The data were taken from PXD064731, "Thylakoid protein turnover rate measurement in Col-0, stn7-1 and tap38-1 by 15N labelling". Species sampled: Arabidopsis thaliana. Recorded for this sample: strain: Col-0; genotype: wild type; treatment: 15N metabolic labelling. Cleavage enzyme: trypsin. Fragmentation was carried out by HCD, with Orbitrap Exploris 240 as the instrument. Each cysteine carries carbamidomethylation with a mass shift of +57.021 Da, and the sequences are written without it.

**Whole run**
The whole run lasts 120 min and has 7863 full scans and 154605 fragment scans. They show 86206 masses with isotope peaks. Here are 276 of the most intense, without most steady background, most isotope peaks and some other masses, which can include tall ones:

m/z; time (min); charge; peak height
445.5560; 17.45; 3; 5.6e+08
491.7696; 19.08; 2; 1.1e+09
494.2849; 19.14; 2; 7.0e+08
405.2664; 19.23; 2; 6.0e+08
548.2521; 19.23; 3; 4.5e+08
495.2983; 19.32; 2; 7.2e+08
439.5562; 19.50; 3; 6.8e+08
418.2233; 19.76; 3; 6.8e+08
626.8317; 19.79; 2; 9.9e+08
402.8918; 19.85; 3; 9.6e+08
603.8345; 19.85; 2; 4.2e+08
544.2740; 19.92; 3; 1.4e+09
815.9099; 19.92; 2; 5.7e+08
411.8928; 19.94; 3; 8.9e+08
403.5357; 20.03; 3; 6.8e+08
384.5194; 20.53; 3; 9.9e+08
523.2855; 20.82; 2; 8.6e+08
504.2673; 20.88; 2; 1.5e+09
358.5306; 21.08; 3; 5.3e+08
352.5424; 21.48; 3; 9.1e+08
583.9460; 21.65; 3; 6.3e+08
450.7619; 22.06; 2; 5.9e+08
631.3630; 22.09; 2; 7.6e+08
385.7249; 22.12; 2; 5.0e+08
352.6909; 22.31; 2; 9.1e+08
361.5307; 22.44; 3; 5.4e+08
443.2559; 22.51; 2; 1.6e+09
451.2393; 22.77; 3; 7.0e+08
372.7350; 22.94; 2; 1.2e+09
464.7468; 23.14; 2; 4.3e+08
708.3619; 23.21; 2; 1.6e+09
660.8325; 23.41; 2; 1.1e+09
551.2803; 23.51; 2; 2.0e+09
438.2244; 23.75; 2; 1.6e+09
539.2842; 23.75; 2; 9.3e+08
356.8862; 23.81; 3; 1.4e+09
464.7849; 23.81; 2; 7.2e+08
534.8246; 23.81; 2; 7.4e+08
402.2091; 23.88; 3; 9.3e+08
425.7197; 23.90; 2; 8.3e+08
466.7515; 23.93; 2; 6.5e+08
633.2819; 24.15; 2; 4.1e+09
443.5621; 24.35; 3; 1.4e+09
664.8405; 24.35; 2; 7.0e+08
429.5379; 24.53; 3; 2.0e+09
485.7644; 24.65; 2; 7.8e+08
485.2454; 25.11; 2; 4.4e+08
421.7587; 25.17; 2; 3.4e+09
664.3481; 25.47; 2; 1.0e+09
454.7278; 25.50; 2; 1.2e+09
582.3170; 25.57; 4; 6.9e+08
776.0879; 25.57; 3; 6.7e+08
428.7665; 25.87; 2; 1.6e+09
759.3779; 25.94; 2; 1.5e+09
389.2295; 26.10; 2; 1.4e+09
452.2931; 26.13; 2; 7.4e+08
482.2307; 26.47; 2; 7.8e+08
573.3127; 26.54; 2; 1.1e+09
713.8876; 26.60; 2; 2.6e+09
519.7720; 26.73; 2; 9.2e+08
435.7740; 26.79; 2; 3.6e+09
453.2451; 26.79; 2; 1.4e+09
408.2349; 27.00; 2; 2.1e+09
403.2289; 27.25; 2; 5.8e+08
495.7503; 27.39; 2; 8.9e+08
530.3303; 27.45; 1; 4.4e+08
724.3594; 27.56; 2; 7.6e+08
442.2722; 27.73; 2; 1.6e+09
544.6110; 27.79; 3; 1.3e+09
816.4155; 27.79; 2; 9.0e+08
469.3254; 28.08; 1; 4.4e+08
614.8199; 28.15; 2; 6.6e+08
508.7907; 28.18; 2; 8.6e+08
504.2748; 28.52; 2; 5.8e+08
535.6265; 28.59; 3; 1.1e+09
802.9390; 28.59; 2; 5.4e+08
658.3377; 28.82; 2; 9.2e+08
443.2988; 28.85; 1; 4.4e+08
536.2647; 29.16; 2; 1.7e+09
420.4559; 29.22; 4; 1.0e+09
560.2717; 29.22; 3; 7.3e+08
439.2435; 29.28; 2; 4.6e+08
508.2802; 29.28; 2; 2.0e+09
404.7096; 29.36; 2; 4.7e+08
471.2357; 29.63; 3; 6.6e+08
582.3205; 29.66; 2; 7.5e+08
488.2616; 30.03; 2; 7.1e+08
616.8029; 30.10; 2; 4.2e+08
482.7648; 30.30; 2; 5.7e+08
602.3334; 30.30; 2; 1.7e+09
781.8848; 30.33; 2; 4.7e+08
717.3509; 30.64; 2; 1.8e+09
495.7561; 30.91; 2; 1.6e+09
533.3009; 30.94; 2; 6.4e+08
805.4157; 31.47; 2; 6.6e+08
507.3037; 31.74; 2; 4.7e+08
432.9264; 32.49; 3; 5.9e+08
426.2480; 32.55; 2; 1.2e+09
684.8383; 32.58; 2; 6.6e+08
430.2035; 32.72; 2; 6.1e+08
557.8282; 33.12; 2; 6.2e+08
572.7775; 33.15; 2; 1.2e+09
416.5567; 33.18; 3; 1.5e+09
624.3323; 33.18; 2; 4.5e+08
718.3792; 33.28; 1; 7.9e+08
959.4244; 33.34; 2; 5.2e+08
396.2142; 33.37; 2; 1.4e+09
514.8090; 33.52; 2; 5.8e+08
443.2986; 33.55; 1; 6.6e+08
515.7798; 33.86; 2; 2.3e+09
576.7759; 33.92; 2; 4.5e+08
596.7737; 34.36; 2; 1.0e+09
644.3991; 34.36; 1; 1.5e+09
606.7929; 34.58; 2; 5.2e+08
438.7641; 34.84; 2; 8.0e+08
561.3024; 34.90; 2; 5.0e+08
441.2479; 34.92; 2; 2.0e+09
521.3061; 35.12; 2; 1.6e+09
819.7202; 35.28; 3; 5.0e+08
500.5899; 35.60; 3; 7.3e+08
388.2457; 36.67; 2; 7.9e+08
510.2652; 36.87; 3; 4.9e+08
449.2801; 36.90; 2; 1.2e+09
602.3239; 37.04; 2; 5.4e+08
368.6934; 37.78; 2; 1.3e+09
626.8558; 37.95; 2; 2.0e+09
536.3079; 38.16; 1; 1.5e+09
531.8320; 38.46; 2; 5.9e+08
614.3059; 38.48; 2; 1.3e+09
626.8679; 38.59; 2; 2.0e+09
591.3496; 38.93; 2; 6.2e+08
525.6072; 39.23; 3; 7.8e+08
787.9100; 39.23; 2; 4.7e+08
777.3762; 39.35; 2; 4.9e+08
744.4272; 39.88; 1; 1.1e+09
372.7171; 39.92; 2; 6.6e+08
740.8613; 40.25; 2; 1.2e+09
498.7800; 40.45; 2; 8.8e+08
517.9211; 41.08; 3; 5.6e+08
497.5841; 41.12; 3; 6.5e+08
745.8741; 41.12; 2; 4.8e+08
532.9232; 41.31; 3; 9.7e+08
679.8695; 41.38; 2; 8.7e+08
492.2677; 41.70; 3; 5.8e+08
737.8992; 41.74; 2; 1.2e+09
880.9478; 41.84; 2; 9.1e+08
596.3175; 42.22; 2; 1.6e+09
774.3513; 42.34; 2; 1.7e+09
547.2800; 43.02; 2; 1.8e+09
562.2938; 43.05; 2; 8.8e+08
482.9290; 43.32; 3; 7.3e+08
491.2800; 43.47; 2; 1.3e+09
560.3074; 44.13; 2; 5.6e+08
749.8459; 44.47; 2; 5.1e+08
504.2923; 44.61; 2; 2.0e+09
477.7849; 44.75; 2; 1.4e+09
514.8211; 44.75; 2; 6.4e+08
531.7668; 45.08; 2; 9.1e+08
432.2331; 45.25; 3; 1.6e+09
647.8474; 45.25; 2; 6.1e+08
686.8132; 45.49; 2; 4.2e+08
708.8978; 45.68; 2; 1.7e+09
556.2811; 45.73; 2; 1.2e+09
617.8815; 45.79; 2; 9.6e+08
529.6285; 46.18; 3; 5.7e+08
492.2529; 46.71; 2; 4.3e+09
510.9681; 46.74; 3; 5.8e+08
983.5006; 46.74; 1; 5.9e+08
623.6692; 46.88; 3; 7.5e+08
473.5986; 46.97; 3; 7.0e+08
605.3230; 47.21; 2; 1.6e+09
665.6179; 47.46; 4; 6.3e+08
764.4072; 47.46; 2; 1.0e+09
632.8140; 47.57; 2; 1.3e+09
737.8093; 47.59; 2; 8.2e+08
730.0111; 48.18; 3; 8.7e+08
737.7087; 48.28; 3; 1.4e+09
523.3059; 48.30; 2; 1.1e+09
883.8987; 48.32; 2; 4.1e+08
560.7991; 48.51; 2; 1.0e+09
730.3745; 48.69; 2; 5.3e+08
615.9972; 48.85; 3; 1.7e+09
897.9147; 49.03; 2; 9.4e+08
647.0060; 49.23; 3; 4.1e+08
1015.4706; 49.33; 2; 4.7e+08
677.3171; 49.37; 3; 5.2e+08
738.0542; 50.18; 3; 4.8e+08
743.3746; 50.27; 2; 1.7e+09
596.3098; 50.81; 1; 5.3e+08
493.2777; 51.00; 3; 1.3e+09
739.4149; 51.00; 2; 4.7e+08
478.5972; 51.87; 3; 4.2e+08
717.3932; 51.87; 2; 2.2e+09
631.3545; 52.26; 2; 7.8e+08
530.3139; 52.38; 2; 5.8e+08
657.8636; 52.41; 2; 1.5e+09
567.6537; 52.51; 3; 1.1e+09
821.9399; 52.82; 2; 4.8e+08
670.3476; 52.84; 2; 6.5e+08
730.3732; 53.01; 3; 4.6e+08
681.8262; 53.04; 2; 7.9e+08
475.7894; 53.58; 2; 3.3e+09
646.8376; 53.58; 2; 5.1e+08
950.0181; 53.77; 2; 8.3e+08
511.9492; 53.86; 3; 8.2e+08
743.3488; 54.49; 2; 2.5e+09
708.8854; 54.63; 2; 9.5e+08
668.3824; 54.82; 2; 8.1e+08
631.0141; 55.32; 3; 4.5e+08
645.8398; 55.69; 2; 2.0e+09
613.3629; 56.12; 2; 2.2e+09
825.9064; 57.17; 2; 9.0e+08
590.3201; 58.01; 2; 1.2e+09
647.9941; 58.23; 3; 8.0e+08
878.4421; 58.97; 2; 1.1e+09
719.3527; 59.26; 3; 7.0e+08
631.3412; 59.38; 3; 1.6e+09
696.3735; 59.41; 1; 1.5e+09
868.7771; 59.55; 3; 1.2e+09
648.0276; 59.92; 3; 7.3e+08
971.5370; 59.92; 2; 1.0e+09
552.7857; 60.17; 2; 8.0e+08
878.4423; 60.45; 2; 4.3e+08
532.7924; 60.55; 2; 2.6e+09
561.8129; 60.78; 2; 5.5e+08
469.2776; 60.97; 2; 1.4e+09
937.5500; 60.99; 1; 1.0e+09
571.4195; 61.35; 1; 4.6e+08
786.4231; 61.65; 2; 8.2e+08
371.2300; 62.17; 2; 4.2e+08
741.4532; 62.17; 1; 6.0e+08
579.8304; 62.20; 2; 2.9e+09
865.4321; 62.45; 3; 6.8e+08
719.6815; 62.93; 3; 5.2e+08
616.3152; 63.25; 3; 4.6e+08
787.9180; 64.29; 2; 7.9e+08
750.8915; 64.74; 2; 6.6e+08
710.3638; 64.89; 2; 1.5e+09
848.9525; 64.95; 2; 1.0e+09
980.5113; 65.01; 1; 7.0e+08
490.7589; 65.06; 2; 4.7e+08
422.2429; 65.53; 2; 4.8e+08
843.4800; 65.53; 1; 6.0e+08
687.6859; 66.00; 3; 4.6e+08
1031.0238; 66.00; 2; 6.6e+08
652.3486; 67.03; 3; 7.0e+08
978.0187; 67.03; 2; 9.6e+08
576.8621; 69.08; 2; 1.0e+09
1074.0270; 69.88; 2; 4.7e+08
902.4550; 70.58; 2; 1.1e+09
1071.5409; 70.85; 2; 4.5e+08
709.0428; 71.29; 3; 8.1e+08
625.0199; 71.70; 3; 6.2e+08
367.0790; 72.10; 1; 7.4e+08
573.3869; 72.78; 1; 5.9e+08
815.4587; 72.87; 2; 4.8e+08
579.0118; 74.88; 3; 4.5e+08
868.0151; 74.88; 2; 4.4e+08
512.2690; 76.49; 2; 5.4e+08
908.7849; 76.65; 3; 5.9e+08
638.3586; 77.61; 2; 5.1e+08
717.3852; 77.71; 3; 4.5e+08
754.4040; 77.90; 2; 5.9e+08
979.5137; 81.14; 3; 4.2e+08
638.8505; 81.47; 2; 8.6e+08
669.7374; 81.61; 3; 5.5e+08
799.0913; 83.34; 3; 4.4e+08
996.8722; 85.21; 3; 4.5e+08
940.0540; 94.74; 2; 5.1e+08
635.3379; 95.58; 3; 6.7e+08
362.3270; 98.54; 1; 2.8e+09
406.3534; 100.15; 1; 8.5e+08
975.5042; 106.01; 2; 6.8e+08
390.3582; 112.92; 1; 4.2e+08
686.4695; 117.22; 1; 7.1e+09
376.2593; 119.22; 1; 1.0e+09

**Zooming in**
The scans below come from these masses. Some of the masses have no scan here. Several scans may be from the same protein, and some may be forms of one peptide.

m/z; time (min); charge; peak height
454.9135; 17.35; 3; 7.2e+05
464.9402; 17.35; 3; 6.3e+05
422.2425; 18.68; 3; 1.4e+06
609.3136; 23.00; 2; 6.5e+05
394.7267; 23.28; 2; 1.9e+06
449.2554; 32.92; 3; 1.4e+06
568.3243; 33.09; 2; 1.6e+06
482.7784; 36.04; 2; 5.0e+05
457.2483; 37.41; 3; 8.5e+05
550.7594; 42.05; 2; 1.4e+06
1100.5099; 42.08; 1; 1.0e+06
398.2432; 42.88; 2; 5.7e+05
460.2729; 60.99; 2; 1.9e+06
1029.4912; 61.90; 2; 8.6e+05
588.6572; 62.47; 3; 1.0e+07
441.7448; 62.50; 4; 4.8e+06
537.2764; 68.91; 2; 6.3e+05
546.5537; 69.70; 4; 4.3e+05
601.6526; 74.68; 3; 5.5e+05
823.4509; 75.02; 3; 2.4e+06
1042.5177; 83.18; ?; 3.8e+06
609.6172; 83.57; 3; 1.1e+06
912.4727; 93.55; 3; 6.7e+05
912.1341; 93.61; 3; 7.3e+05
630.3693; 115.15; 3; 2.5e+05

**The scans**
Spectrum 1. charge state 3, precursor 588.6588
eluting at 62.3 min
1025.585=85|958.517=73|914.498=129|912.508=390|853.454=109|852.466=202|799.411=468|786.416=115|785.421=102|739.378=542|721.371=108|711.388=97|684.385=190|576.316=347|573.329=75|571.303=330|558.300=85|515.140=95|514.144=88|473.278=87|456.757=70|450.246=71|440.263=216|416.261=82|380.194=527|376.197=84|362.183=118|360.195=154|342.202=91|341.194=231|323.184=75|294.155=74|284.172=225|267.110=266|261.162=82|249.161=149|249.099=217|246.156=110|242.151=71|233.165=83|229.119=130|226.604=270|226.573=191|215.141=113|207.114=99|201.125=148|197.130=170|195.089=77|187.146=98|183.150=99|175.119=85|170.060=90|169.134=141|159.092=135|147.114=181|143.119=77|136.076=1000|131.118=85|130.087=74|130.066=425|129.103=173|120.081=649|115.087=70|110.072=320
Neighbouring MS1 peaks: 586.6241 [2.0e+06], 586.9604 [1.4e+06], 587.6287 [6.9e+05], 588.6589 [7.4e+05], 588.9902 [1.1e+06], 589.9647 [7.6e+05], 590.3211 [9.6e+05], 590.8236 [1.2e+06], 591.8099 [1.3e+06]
Possible sequences:
- EHLPVYIIDLMVGHK, confident, 99%
Peaks accounted for: {"immonium H": 110.072, "y1-H2O": 129.103, "y1-NH3": 130.087, "immonium Y": 136.076, "y1": 147.114, "internal PV-CO": 169.134, "internal GH": 195.089, "internal PV": 197.130, "internal ID-CO": 201.125, "internal ID": 229.119, "b2-H2O": 249.099, "b2": 267.110, "y2": 284.172, "internal VGH": 294.155, "y3-H2O": 323.184, "y3": 341.194, "internal IID": 342.202, "internal PVY": 360.195, "b3-H2O": 362.183, "b3": 380.194, "y4": 440.263, "y8++": 456.757, "internal LPVY": 473.278, "b5-H2O": 558.300, "y5": 571.303, "b5": 576.316, "y6": 684.385, "a6": 711.388, "b6-H2O": 721.371, "b6": 739.378, "y7": 799.411, "b7": 852.466, "y8": 912.508, "y9": 1025.585}

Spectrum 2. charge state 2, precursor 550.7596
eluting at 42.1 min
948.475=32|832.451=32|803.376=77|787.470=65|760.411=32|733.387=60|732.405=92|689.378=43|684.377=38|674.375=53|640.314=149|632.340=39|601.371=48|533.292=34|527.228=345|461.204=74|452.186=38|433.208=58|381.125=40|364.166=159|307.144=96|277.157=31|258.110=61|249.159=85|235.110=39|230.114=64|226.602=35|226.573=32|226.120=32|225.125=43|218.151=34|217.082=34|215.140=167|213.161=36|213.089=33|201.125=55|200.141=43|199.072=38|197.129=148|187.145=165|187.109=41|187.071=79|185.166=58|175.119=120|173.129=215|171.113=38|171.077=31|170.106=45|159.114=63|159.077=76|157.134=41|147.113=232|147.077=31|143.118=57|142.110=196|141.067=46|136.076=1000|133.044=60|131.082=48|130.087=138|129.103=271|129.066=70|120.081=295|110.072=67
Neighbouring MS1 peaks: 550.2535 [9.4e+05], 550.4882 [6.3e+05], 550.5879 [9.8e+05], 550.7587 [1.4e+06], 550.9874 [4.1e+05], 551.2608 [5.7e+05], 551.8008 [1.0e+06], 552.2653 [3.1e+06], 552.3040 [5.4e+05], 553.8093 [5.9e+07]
Possible sequences:
- [Gln->pyro-Glu]-QSVYIYGCK, confident, 99%
Peaks accounted for: {"y1-H2O": 129.103, "y1-NH3": 130.087, "immonium C(cam)": 133.044, "immonium Y": 136.076, "y1": 147.113, "a2": 171.077, "b2": 199.072, "y2": 307.144, "y3": 364.166, "internal YGC": 381.125, "a4": 433.208, "b4": 461.204, "y4": 527.228, "y5": 640.314, "y6": 803.376}

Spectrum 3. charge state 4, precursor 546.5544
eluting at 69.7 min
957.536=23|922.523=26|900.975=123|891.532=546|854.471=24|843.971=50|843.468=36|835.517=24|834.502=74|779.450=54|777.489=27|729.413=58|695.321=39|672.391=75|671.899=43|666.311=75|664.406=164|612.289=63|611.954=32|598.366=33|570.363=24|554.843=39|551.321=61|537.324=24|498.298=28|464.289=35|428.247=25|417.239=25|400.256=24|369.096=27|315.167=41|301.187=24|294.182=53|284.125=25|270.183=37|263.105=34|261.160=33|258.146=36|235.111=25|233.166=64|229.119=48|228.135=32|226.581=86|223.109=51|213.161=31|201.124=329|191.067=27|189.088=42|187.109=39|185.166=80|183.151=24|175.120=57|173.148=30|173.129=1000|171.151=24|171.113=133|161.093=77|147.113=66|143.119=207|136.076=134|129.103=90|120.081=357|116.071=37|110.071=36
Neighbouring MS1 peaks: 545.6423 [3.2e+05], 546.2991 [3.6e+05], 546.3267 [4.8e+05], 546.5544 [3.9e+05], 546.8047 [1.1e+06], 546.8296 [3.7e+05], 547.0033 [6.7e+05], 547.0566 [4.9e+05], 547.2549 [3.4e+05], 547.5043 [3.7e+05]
Possible sequences:
- AVVIDEVDSFLFRPHLGLR, probable, 90%
Peaks accounted for: {"immonium H": 110.071, "immonium F": 120.081, "a2": 143.119, "b2": 171.113, "y1": 175.120, "b3": 270.183, "b5": 498.298, "y9++": 554.843, "y11++": 671.899, "y12++": 729.413, "y14++": 843.468, "y14++ iso1": 843.971, "y15++": 900.975, "y16++": 957.536}

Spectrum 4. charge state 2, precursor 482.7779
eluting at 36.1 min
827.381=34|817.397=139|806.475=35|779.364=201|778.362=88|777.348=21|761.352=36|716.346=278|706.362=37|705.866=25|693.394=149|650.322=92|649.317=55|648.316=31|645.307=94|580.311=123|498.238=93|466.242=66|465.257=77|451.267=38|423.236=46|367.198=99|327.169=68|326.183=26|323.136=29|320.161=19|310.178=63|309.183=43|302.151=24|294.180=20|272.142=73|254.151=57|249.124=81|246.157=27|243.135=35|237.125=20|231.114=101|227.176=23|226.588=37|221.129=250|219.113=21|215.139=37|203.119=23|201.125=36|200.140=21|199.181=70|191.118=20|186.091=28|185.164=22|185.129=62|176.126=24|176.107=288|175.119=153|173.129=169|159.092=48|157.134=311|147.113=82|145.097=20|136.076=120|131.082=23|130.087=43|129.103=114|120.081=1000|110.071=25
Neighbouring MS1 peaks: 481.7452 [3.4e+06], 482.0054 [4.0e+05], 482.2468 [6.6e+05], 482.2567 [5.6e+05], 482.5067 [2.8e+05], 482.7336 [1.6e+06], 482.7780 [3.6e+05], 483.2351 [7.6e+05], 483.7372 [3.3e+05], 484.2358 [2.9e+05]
Possible sequences:
- GTIIEIYR, probable, 90%
Peaks accounted for: {"a2": 131.082, "immonium Y": 136.076, "y1": 175.119, "b3-H2O": 254.151, "y3": 451.267, "y4": 580.311, "y5": 693.394, "y6": 806.475}
Probable second peptide in the scan: FTAFMGYK/2 at m/z 482.73, with y1 147.113, b2 249.124, y2 310.178, b3 320.161, y3 367.198, y4 498.238, y5 645.307, y6 716.346, y7 817.397

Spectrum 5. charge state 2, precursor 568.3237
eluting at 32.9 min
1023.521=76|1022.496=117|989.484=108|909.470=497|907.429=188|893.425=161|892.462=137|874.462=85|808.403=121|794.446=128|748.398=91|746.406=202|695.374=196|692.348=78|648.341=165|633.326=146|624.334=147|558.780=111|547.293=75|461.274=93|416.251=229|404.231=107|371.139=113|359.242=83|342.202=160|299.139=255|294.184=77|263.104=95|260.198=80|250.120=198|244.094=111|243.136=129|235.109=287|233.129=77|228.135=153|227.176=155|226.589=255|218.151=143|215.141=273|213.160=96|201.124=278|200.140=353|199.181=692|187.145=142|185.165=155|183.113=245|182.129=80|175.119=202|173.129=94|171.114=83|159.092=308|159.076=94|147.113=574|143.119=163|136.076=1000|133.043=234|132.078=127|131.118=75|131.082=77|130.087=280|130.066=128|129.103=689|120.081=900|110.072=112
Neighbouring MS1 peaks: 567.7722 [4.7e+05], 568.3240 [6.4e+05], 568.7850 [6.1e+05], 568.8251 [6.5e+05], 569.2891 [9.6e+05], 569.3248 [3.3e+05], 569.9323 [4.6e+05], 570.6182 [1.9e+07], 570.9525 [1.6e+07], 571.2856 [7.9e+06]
Possible sequences:
- IIDVAYGASVK, confident, 99%
Peaks accounted for: {"y1-H2O": 129.103, "y1-NH3": 130.087, "immonium Y": 136.076, "y1": 147.113, "a2": 199.181, "b2": 227.176, "b3": 342.202, "y5": 461.274, "y6": 624.334, "y7": 695.374, "y8": 794.446, "y9": 909.470}

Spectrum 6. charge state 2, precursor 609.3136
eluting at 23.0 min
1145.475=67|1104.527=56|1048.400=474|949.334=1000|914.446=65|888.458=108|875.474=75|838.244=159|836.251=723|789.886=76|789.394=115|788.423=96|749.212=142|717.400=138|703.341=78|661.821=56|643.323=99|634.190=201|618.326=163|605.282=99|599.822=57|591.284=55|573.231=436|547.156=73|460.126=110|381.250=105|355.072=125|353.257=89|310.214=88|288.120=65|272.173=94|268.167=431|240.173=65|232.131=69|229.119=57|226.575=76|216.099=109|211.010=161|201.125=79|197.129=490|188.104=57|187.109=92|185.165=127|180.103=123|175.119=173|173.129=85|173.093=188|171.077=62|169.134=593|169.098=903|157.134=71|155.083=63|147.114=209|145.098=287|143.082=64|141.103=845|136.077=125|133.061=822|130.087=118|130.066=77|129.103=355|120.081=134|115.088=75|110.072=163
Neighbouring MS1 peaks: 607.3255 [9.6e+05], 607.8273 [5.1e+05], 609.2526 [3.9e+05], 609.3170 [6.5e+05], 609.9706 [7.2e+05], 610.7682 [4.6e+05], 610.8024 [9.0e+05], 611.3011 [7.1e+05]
Possible sequences:
- LDNSAVSEVGAR, probable, 90%
Peaks accounted for: {"y1": 175.119, "a2": 201.125, "b2": 229.119, "y6": 618.326, "y7": 717.400, "y8": 788.423, "y9": 875.474, "y11": 1104.527}

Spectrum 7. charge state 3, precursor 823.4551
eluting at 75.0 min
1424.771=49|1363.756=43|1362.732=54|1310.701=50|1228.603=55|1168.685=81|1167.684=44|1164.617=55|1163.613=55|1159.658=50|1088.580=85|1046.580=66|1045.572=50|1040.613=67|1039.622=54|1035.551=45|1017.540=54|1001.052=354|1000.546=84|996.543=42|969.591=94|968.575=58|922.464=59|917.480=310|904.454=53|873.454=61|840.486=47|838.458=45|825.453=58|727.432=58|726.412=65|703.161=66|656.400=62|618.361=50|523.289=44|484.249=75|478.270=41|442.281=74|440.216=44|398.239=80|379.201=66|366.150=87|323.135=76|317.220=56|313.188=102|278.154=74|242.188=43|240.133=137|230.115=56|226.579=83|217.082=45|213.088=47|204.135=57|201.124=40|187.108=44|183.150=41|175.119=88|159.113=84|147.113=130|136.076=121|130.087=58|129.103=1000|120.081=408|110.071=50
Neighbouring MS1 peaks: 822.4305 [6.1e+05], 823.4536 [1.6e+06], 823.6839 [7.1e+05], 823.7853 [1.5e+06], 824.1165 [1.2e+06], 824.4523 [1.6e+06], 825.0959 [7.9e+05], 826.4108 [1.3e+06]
Possible sequences:
- [Gln->pyro-Glu]-QTQKPDLAGLAGFLKPLNDVTMK, confident, 99%
Peaks accounted for: {"immonium F": 120.081, "y1-H2O": 129.103, "y1-NH3": 130.087, "y1": 147.113, "b2": 213.088, "y2": 278.154, "internal AGLA": 313.188, "b3-H2O": 323.135, "y3": 379.201, "internal PLND": 440.216, "y4": 478.270, "y9++": 523.289, "b9-H2O": 904.454, "y8": 917.480, "b9": 922.464, "y19++": 1000.546, "b10-H2O": 1017.540, "b10": 1035.551, "y9": 1045.572, "b11-H2O": 1088.580, "b12": 1163.613, "b12 iso1": 1164.617, "y12": 1362.732}

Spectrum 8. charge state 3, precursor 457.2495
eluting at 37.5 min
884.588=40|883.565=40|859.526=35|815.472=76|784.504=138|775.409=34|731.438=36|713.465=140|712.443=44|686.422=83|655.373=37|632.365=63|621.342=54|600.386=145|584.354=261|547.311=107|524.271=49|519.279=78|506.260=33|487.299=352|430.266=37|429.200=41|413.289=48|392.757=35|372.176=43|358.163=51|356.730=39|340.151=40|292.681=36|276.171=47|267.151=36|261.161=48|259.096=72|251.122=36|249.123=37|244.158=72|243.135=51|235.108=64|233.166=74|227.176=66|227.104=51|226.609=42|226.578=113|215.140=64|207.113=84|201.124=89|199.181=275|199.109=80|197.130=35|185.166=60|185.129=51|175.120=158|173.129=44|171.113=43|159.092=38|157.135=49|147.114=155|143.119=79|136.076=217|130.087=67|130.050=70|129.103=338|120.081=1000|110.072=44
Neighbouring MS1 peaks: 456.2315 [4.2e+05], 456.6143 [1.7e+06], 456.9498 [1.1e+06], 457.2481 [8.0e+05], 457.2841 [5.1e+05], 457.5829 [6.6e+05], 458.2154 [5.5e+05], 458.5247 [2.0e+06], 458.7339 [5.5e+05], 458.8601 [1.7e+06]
Possible sequences:
- [Acetyl]-SFSFFKPSRPK, confident, 99%
Peaks accounted for: {"immonium F": 120.081, "y1-H2O": 129.103, "b1": 130.050, "y1-NH3": 130.087, "y1": 147.114, "y4++": 244.158, "a2": 249.123, "y5++": 292.681, "y6++": 356.730, "y7++": 430.266, "y4": 487.299, "y9++": 547.311, "y5": 584.354, "y6": 712.443, "y7": 859.526}

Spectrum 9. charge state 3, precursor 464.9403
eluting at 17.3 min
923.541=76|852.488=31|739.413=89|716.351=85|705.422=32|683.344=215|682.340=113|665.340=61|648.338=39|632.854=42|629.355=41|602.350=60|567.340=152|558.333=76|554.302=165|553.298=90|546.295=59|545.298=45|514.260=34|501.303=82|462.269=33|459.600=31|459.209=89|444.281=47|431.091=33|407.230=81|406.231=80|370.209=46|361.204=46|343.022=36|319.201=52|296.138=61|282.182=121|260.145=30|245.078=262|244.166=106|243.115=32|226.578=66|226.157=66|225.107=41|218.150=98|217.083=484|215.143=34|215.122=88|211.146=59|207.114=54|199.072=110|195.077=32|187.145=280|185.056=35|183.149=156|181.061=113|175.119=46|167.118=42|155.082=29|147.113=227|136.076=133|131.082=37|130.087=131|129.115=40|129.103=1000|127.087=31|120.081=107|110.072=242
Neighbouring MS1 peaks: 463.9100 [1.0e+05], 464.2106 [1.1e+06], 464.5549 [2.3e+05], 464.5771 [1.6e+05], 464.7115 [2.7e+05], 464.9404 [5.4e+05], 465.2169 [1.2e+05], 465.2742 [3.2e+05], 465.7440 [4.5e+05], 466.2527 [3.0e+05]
Possible sequences:
- KMPIAIHTEKPK, confident, 99%
Peaks accounted for: {"immonium H": 110.072, "y1-H2O": 129.103, "y1-NH3": 130.087, "y1": 147.113, "y2-H2O": 226.157, "b2-NH3": 243.115, "y2": 244.166, "b2": 260.145, "internal PIA": 282.182, "y6-H2O++": 361.204, "y6++": 370.209, "y8++": 462.269, "y4": 501.303, "y10-H2O++": 558.333, "y10++": 567.340, "y5": 602.350, "y11++": 632.854, "y6": 739.413, "y7": 852.488, "y8": 923.541}

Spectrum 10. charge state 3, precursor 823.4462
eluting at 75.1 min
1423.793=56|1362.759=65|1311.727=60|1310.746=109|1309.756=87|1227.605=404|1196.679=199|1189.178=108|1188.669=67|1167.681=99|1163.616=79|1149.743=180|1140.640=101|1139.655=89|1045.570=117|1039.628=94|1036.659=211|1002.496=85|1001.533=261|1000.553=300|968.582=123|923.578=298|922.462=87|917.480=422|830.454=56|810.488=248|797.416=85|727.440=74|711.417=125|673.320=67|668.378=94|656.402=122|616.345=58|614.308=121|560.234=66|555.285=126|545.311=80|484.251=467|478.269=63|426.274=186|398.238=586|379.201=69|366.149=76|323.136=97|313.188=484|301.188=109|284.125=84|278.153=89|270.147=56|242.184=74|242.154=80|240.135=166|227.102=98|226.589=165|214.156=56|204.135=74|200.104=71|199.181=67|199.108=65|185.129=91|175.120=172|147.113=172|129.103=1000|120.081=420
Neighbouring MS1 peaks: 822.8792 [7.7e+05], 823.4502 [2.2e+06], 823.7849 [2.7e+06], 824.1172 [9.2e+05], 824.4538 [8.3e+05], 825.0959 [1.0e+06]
The same precursor as scan 7 and at about the same time. Recurring here: that scan's y1, y2, y3, y4, y8, y9, y12 and y19++.
Possible sequences:
- [Gln->pyro-Glu]-QTQKPDLAGLAGFLKPLNDVTMK, probable, 90%
Peaks accounted for: {"immonium F": 120.081, "y1-H2O": 129.103, "y1": 147.113, "y2": 278.153, "internal AGLA": 313.188, "b3-H2O": 323.136, "y3": 379.201, "y4": 478.269, "y8": 917.480, "b9": 922.462, "y19++": 1000.553, "y9": 1045.570, "y10-H2O": 1140.640, "b12": 1163.616, "y12": 1362.759}

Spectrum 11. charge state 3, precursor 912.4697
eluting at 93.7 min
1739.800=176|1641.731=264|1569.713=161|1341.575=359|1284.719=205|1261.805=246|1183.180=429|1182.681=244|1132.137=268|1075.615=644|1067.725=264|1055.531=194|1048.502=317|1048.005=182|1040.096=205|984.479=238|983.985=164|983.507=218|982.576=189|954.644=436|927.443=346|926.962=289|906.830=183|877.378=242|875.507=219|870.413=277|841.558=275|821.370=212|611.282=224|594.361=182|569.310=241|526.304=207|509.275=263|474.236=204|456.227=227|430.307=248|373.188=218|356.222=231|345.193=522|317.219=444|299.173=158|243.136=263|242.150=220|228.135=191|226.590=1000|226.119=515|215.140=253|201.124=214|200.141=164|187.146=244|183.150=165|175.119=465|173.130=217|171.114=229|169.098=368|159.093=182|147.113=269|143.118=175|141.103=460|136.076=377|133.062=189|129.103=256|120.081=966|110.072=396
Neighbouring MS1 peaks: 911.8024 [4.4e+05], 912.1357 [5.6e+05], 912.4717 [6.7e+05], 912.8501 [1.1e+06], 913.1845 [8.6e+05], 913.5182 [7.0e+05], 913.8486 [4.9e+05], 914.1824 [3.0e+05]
Possible sequences:
- LGLQNIEIIVADISTFEHEGTYDR at M+2, probable, 90%
Peaks accounted for: {"immonium H": 110.072, "immonium F": 120.081, "immonium Y": 136.076, "a2": 143.118, "b2": 171.114, "y1": 175.119, "internal GLQ": 299.173, "internal IEI": 356.222, "b5-NH3": 509.275, "b5": 526.304, "y5": 611.282, "y15++": 870.413, "y7": 877.378, "y18++": 1048.005, "y18++ iso1": 1048.502, "y11": 1341.575, "y15": 1739.800}

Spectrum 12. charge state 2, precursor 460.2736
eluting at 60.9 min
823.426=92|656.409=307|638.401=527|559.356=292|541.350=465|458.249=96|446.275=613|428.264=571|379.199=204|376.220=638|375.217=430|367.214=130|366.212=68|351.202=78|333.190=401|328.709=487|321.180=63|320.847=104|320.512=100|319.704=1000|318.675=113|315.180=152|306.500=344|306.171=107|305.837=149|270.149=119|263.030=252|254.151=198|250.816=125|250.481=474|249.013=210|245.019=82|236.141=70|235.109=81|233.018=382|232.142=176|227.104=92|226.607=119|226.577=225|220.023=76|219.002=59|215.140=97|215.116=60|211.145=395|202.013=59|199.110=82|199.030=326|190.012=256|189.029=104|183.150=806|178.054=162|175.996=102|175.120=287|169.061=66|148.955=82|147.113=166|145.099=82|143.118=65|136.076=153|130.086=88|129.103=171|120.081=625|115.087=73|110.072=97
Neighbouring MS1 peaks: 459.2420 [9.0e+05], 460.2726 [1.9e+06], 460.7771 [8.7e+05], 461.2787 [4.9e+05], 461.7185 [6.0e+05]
Possible sequences: no peptide assigned

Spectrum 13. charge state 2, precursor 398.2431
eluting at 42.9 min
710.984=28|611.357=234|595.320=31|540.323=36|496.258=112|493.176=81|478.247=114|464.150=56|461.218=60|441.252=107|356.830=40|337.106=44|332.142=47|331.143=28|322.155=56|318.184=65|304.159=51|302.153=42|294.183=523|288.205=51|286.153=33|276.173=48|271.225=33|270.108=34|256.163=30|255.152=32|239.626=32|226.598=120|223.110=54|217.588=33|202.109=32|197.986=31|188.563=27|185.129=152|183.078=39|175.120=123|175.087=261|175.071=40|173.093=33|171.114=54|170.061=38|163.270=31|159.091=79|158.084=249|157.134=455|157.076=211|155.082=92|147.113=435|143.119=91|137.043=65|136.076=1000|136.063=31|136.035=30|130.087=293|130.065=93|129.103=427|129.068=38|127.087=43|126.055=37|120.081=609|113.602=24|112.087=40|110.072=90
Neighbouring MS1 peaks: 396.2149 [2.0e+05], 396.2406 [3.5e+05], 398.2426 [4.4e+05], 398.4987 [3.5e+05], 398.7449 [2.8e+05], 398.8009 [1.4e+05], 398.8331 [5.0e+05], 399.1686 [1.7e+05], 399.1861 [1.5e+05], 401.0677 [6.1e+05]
Possible sequences:
- ALAVFFK, confident, 98%
Peaks accounted for: {"immonium F": 120.081, "y1-H2O": 129.103, "y1-NH3": 130.087, "y1": 147.113, "a2": 157.134, "b2": 185.129, "b3": 256.163, "y2-H2O": 276.173, "y2": 294.183, "internal AVF": 318.184, "y3": 441.252, "y4": 540.323, "y5": 611.357}

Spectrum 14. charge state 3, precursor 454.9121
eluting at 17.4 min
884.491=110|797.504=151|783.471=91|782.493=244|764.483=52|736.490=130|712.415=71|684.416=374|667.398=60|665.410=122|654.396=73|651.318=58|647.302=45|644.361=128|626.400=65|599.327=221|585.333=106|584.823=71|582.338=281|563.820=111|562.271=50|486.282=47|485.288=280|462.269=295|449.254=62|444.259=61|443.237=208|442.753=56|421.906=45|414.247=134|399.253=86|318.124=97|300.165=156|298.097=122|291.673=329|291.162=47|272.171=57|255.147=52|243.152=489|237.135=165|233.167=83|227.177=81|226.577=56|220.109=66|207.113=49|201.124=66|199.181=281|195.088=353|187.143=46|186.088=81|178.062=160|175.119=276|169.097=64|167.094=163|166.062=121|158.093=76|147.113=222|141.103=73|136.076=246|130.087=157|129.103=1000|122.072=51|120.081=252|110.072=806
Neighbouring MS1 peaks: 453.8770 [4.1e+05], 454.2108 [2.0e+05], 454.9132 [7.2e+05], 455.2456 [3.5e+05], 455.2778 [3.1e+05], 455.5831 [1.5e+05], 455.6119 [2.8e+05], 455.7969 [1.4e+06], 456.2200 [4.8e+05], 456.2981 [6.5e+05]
Possible sequences:
- GHGGAVTALHSVTR, probable, 90%
Peaks accounted for: {"immonium H": 110.072, "y1-NH3": 158.093, "a2": 167.094, "y1": 175.119, "internal GGA": 186.088, "b2": 195.088, "y5-H2O++": 291.162, "y5++": 300.165, "y8++": 442.753, "y4-H2O": 444.259, "y4": 462.269, "b7-H2O": 562.271, "y12++": 584.823, "y5": 599.327, "y13-H2O++": 644.361, "b8": 651.318, "y6": 712.415, "y8": 884.491}

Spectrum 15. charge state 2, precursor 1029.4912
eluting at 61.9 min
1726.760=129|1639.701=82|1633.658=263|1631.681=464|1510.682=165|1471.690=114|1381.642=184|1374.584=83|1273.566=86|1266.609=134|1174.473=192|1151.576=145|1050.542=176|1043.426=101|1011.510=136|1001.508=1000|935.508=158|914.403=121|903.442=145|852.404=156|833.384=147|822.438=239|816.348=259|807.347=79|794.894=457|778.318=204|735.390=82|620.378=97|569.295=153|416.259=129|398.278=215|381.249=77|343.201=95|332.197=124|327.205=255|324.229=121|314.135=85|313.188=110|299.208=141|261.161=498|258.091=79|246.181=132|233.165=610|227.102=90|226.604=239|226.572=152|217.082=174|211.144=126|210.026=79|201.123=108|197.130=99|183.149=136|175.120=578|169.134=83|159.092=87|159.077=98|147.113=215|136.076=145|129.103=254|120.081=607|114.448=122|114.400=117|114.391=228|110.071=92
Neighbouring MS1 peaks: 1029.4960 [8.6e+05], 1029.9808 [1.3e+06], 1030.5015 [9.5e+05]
Possible sequences:
- LFASEEDDTDLSDNFIVK, confident, 99%
Peaks accounted for: {"immonium F": 120.081, "y1-H2O": 129.103, "y1": 147.113, "a2": 233.165, "y2": 246.181, "b2": 261.161, "b3": 332.197, "y5": 620.378, "y6": 735.390, "y7": 822.438, "y8": 935.508, "y9": 1050.542, "y10": 1151.576, "y11": 1266.609, "y12": 1381.642, "y13": 1510.682, "y14": 1639.701, "y15": 1726.760}

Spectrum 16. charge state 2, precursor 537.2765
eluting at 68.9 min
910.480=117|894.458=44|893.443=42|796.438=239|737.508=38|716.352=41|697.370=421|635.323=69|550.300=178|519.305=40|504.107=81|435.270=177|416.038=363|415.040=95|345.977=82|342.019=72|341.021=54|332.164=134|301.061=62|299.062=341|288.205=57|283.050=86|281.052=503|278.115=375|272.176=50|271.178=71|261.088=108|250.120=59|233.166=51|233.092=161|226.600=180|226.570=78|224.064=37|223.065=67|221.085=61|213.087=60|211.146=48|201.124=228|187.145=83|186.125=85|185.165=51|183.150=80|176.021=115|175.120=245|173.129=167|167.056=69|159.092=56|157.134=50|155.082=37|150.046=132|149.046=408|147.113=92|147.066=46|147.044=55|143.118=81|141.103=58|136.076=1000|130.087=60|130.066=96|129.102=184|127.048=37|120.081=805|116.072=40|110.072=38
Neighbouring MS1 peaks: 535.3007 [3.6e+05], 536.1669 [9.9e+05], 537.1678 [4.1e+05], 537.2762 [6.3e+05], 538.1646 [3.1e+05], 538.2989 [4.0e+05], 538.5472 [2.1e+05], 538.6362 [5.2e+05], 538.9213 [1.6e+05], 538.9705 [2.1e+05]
Possible sequences:
- YNVFDFLR, confident, 99%
Peaks accounted for: {"immonium F": 120.081, "immonium Y": 136.076, "y1": 175.120, "a2": 250.120, "b2-NH3": 261.088, "y2-NH3": 271.178, "b2": 278.115, "y2": 288.205, "y3": 435.270, "y4": 550.300, "y5": 697.370, "y6": 796.438, "y7": 910.480}

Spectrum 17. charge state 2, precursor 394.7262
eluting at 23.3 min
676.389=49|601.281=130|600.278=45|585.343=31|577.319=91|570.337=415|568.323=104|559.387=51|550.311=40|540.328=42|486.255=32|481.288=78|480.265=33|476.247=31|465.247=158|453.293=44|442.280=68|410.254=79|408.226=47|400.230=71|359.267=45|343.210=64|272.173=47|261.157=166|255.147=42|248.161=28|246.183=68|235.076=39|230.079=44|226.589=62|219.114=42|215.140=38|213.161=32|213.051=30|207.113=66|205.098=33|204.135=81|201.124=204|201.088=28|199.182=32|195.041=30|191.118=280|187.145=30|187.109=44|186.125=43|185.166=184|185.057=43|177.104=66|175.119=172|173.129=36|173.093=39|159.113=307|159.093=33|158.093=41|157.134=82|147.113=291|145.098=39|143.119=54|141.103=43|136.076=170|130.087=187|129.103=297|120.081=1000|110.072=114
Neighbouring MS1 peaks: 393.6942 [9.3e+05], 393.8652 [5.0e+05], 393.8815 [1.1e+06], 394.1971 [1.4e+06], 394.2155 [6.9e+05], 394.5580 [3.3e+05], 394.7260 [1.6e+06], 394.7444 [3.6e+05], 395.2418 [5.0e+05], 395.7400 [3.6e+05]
Possible sequences:
- AFGIQPR, likely, 75%
Peaks accounted for: {"immonium F": 120.081, "y1-NH3": 158.093, "y1": 175.119, "a2": 191.118, "b2": 219.114, "y2-NH3": 255.147, "y2": 272.173, "y3": 400.230, "y5": 570.337}
Probable second peptide in the scan: RPVGASFGFGGK/3 at m/z 393.88, with y1 147.113, y2 204.135, y3 261.157, y4 408.226, b4 410.254, y5 465.247, b5 481.288, b6 568.323

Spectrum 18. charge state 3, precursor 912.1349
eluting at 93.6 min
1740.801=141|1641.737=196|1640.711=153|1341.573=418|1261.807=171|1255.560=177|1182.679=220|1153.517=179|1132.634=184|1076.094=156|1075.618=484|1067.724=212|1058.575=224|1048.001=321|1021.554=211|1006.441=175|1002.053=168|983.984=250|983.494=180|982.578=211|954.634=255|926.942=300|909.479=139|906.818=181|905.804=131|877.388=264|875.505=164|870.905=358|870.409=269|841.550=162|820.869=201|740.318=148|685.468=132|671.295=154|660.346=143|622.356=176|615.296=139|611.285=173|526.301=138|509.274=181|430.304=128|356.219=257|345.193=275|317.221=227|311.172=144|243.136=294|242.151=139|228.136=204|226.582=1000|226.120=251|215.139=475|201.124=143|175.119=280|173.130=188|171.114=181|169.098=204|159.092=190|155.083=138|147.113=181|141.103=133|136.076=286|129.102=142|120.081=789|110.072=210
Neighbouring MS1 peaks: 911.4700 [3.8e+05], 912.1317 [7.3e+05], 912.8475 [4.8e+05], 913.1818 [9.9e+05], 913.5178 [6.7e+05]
Possible sequences:
- LGLQNIEIIVADISTFEHEGTYDR at M+1, confident, 99%
Peaks accounted for: {"immonium H": 110.072, "immonium F": 120.081, "immonium Y": 136.076, "b2": 171.114, "y1": 175.119, "internal IEI": 356.219, "b5-NH3": 509.274, "b5": 526.301, "y5": 611.285, "b6-NH3": 622.356, "y11++": 671.295, "y6": 740.318, "y14++": 820.869, "y15++": 870.409, "y15++ iso1": 870.905, "y7": 877.388, "parent-H2O+++": 905.804, "y16++": 926.942, "y17++": 983.494, "y8": 1006.441, "y18++": 1048.001, "y9": 1153.517, "y11": 1341.573, "y14": 1640.711}

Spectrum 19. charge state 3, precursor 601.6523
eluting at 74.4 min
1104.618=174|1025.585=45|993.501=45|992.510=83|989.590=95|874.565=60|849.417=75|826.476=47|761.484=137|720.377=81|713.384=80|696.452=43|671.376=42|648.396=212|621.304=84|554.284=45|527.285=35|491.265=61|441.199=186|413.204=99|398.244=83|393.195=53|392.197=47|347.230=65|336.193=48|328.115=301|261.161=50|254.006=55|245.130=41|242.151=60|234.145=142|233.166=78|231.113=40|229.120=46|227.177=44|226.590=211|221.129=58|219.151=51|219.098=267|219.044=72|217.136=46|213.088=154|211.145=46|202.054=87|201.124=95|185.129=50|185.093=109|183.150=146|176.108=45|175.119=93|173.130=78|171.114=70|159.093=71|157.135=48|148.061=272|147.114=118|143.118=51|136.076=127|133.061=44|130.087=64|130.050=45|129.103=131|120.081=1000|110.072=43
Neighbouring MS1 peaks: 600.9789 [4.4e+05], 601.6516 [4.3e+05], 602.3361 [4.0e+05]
Possible sequences:
- KPDISATIQEVLDSMR, probable, 90%
Peaks accounted for: {"y1": 175.119, "y3": 393.195, "y5": 621.304, "b7": 713.384, "y6": 720.377, "b8": 826.476, "y7": 849.417}

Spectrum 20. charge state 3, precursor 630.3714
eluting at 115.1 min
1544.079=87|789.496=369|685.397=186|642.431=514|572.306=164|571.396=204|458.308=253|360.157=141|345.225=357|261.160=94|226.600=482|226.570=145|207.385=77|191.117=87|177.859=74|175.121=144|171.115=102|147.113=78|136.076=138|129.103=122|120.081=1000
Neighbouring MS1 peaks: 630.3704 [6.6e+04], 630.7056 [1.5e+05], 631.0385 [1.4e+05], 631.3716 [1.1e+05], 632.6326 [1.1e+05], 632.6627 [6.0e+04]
Possible sequences:
- DPFIVLTSNLFAILGLR, confident, 99%
Peaks accounted for: {"immonium F": 120.081, "internal LG": 171.115, "y1": 175.121, "internal FI": 261.160, "y3": 345.225, "b3": 360.157, "y4": 458.308, "y5": 571.396, "b5": 572.306, "y6": 642.431, "b6": 685.397, "y7": 789.496}

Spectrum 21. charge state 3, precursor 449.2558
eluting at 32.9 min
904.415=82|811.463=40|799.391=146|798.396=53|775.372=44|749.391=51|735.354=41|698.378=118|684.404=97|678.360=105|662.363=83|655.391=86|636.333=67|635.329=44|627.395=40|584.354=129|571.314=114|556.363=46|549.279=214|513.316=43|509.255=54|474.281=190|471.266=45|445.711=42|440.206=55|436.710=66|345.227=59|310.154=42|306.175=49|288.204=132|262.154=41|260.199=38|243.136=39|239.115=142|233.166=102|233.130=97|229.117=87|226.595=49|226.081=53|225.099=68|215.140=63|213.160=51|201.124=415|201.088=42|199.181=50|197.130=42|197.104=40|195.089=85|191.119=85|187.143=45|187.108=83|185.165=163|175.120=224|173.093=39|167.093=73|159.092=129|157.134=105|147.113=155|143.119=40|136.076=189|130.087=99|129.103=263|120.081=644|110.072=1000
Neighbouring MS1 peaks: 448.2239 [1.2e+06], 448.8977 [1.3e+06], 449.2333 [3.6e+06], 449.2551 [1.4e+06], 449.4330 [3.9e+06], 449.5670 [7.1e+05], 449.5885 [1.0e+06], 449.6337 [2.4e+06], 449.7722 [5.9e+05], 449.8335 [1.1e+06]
Possible sequences:
- AEKEIIITWSR, likely, 75%
Peaks accounted for: {"immonium W": 159.092, "a2": 173.093, "y1": 175.120, "b2": 201.088, "y2": 262.154, "y4": 549.279, "b5": 571.314, "y5": 662.363, "b6": 684.404}
Probable second peptide in the scan: THAISHDAGYHQLISHWLR/5 at m/z 449.23, with b2 239.115, y2 288.204, b3 310.154, y3 474.281, y5 698.378, y6 811.463

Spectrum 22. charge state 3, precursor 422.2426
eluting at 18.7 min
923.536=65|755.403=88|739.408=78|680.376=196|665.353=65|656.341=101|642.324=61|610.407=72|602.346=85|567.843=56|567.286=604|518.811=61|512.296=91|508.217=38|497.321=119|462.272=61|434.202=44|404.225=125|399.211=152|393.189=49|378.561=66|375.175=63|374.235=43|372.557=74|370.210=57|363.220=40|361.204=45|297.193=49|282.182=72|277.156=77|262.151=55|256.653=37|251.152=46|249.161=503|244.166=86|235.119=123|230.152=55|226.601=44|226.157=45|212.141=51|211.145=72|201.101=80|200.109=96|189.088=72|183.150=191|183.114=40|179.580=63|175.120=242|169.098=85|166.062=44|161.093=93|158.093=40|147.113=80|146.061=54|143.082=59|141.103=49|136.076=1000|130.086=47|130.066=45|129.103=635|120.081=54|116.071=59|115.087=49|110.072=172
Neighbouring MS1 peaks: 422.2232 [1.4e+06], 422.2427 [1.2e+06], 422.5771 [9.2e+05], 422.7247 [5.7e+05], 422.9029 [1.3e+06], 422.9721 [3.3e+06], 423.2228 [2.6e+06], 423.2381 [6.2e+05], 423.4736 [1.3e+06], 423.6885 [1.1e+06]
Compared with scan 9, the neutral mass is about 128.09 Da lighter. Recurring here: that scan's y1, y2, y5, y6, y6++, y8 and y8++.
Possible sequences:
- MPIAIHTEKPK, probable, 90%
Peaks accounted for: {"immonium H": 110.072, "y1-H2O": 129.103, "y1-NH3": 130.086, "y1": 147.113, "y2-H2O": 226.157, "y2": 244.166, "y4++": 251.152, "y6-H2O++": 361.204, "y6++": 370.210, "y10+++": 378.561, "y8++": 462.272, "y9++": 518.811, "y5": 602.346, "y6": 739.408, "y8": 923.536}

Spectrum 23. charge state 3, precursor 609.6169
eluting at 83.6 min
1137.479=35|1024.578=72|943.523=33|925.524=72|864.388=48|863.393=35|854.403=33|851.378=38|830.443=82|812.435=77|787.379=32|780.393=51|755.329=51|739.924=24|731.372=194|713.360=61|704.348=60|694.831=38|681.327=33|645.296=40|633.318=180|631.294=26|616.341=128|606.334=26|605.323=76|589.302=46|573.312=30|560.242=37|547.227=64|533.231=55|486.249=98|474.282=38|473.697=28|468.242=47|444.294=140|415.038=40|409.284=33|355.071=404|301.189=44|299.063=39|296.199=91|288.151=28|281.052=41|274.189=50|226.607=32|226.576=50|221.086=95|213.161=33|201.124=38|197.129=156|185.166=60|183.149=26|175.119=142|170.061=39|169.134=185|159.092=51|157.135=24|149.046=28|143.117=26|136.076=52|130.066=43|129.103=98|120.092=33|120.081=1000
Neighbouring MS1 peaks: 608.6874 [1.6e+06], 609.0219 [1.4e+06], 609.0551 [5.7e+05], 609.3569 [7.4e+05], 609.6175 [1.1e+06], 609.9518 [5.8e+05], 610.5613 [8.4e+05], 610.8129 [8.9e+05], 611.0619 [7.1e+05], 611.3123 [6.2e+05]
Possible sequences:
- DEKDLFDIM[Oxidation]DDWLR, unlikely, 30%
- LQVM[Oxidation]TNHEPDDGNSPR at M+1, unlikely, 15%
Peaks accounted for (top candidate): {"immonium F": 120.081, "immonium W": 159.092, "y1": 175.119, "y3": 474.282, "y4": 589.302, "y5": 704.348, "y6-CH4SO": 787.379, "y6": 851.378, "b7": 863.393}

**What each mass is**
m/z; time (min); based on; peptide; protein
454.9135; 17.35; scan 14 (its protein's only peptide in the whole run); GHGGAVTALHSVTR; SCD1 (rests on one peptide)
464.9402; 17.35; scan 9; KMPIAIHTEKPK; Uncharacterized protein (A0A654FV30)
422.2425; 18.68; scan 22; MPIAIHTEKPK; Uncharacterized protein (A0A654FV30)
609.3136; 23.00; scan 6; LDNSAVSEVGAR; Methyltransferase FkbM domain-containing protein (A0A5S9X1Y5)
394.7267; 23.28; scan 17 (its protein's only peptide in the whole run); AFGIQPR (uncertain); PRORP1, if the peptide is right (rests on one peptide)
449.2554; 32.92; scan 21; AEKEIIITWSR (uncertain); rps19, if the peptide is right
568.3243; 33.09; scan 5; IIDVAYGASVK; Uncharacterized protein (A0A654FV30)
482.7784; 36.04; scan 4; GTIIEIYR; PANK2
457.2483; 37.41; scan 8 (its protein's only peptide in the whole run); [Acetyl]-SFSFFKPSRPK; hypothetical protein (A0A178UE06) (rests on one peptide)
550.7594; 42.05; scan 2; [Gln->pyro-Glu]-QSVYIYGCK; CAP1
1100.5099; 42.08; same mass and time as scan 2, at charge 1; [Gln->pyro-Glu]-QSVYIYGCK; CAP1
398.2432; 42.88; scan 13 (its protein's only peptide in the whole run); ALAVFFK; hypothetical protein (A0A7G2ETK4) (rests on one peptide)
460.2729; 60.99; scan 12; no label; -
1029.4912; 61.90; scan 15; LFASEEDDTDLSDNFIVK; TERC
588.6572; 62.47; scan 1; EHLPVYIIDLMVGHK; rps19
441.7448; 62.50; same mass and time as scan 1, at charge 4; EHLPVYIIDLMVGHK; rps19
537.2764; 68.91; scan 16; YNVFDFLR; T2E22.20
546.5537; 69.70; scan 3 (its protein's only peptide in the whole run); AVVIDEVDSFLFRPHLGLR; SWA2 (rests on one peptide)
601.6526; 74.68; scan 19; KPDISATIQEVLDSMR; Methyltransferase FkbM domain-containing protein (A0A5S9X1Y5)
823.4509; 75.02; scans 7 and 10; [Gln->pyro-Glu]-QTQKPDLAGLAGFLKPLNDVTMK; CAP1
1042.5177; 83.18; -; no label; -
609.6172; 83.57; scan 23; DEKDLFDIM[Oxidation]DDWLR (only a guess); psbD, if the peptide is right
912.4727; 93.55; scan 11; LGLQNIEIIVADISTFEHEGTYDR at M+2; Uncharacterized protein (A0A654FV30)
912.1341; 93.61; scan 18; LGLQNIEIIVADISTFEHEGTYDR at M+1; Uncharacterized protein (A0A654FV30)
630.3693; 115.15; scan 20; DPFIVLTSNLFAILGLR; TERC

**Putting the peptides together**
- Scans 2, 7 and 10: 2 peptides of Cyclase-associated protein 1 (CAP1, O65902). These scans cover residues 98-120 and 347-355 of its 476 residues.
- Scans 5, 9, 11, 18 and 22: 4 peptides of Uncharacterized protein (At4g33110, A0A654FV30). These scans cover residues 4-14, 66-77 and 176-199 of its 355 residues.
- Scans 6 and 19: 2 peptides of Methyltransferase FkbM domain-containing protein (C24_LOCUS8912, A0A5S9X1Y5). These scans cover residues 112-127 and 205-216 of its 319 residues.
- Scans 15 and 20: 2 peptides of Thylakoid membrane protein TERC, chloroplastic (TERC, F4JZG9). These scans cover residues 225-242 and 300-316 of its 384 residues.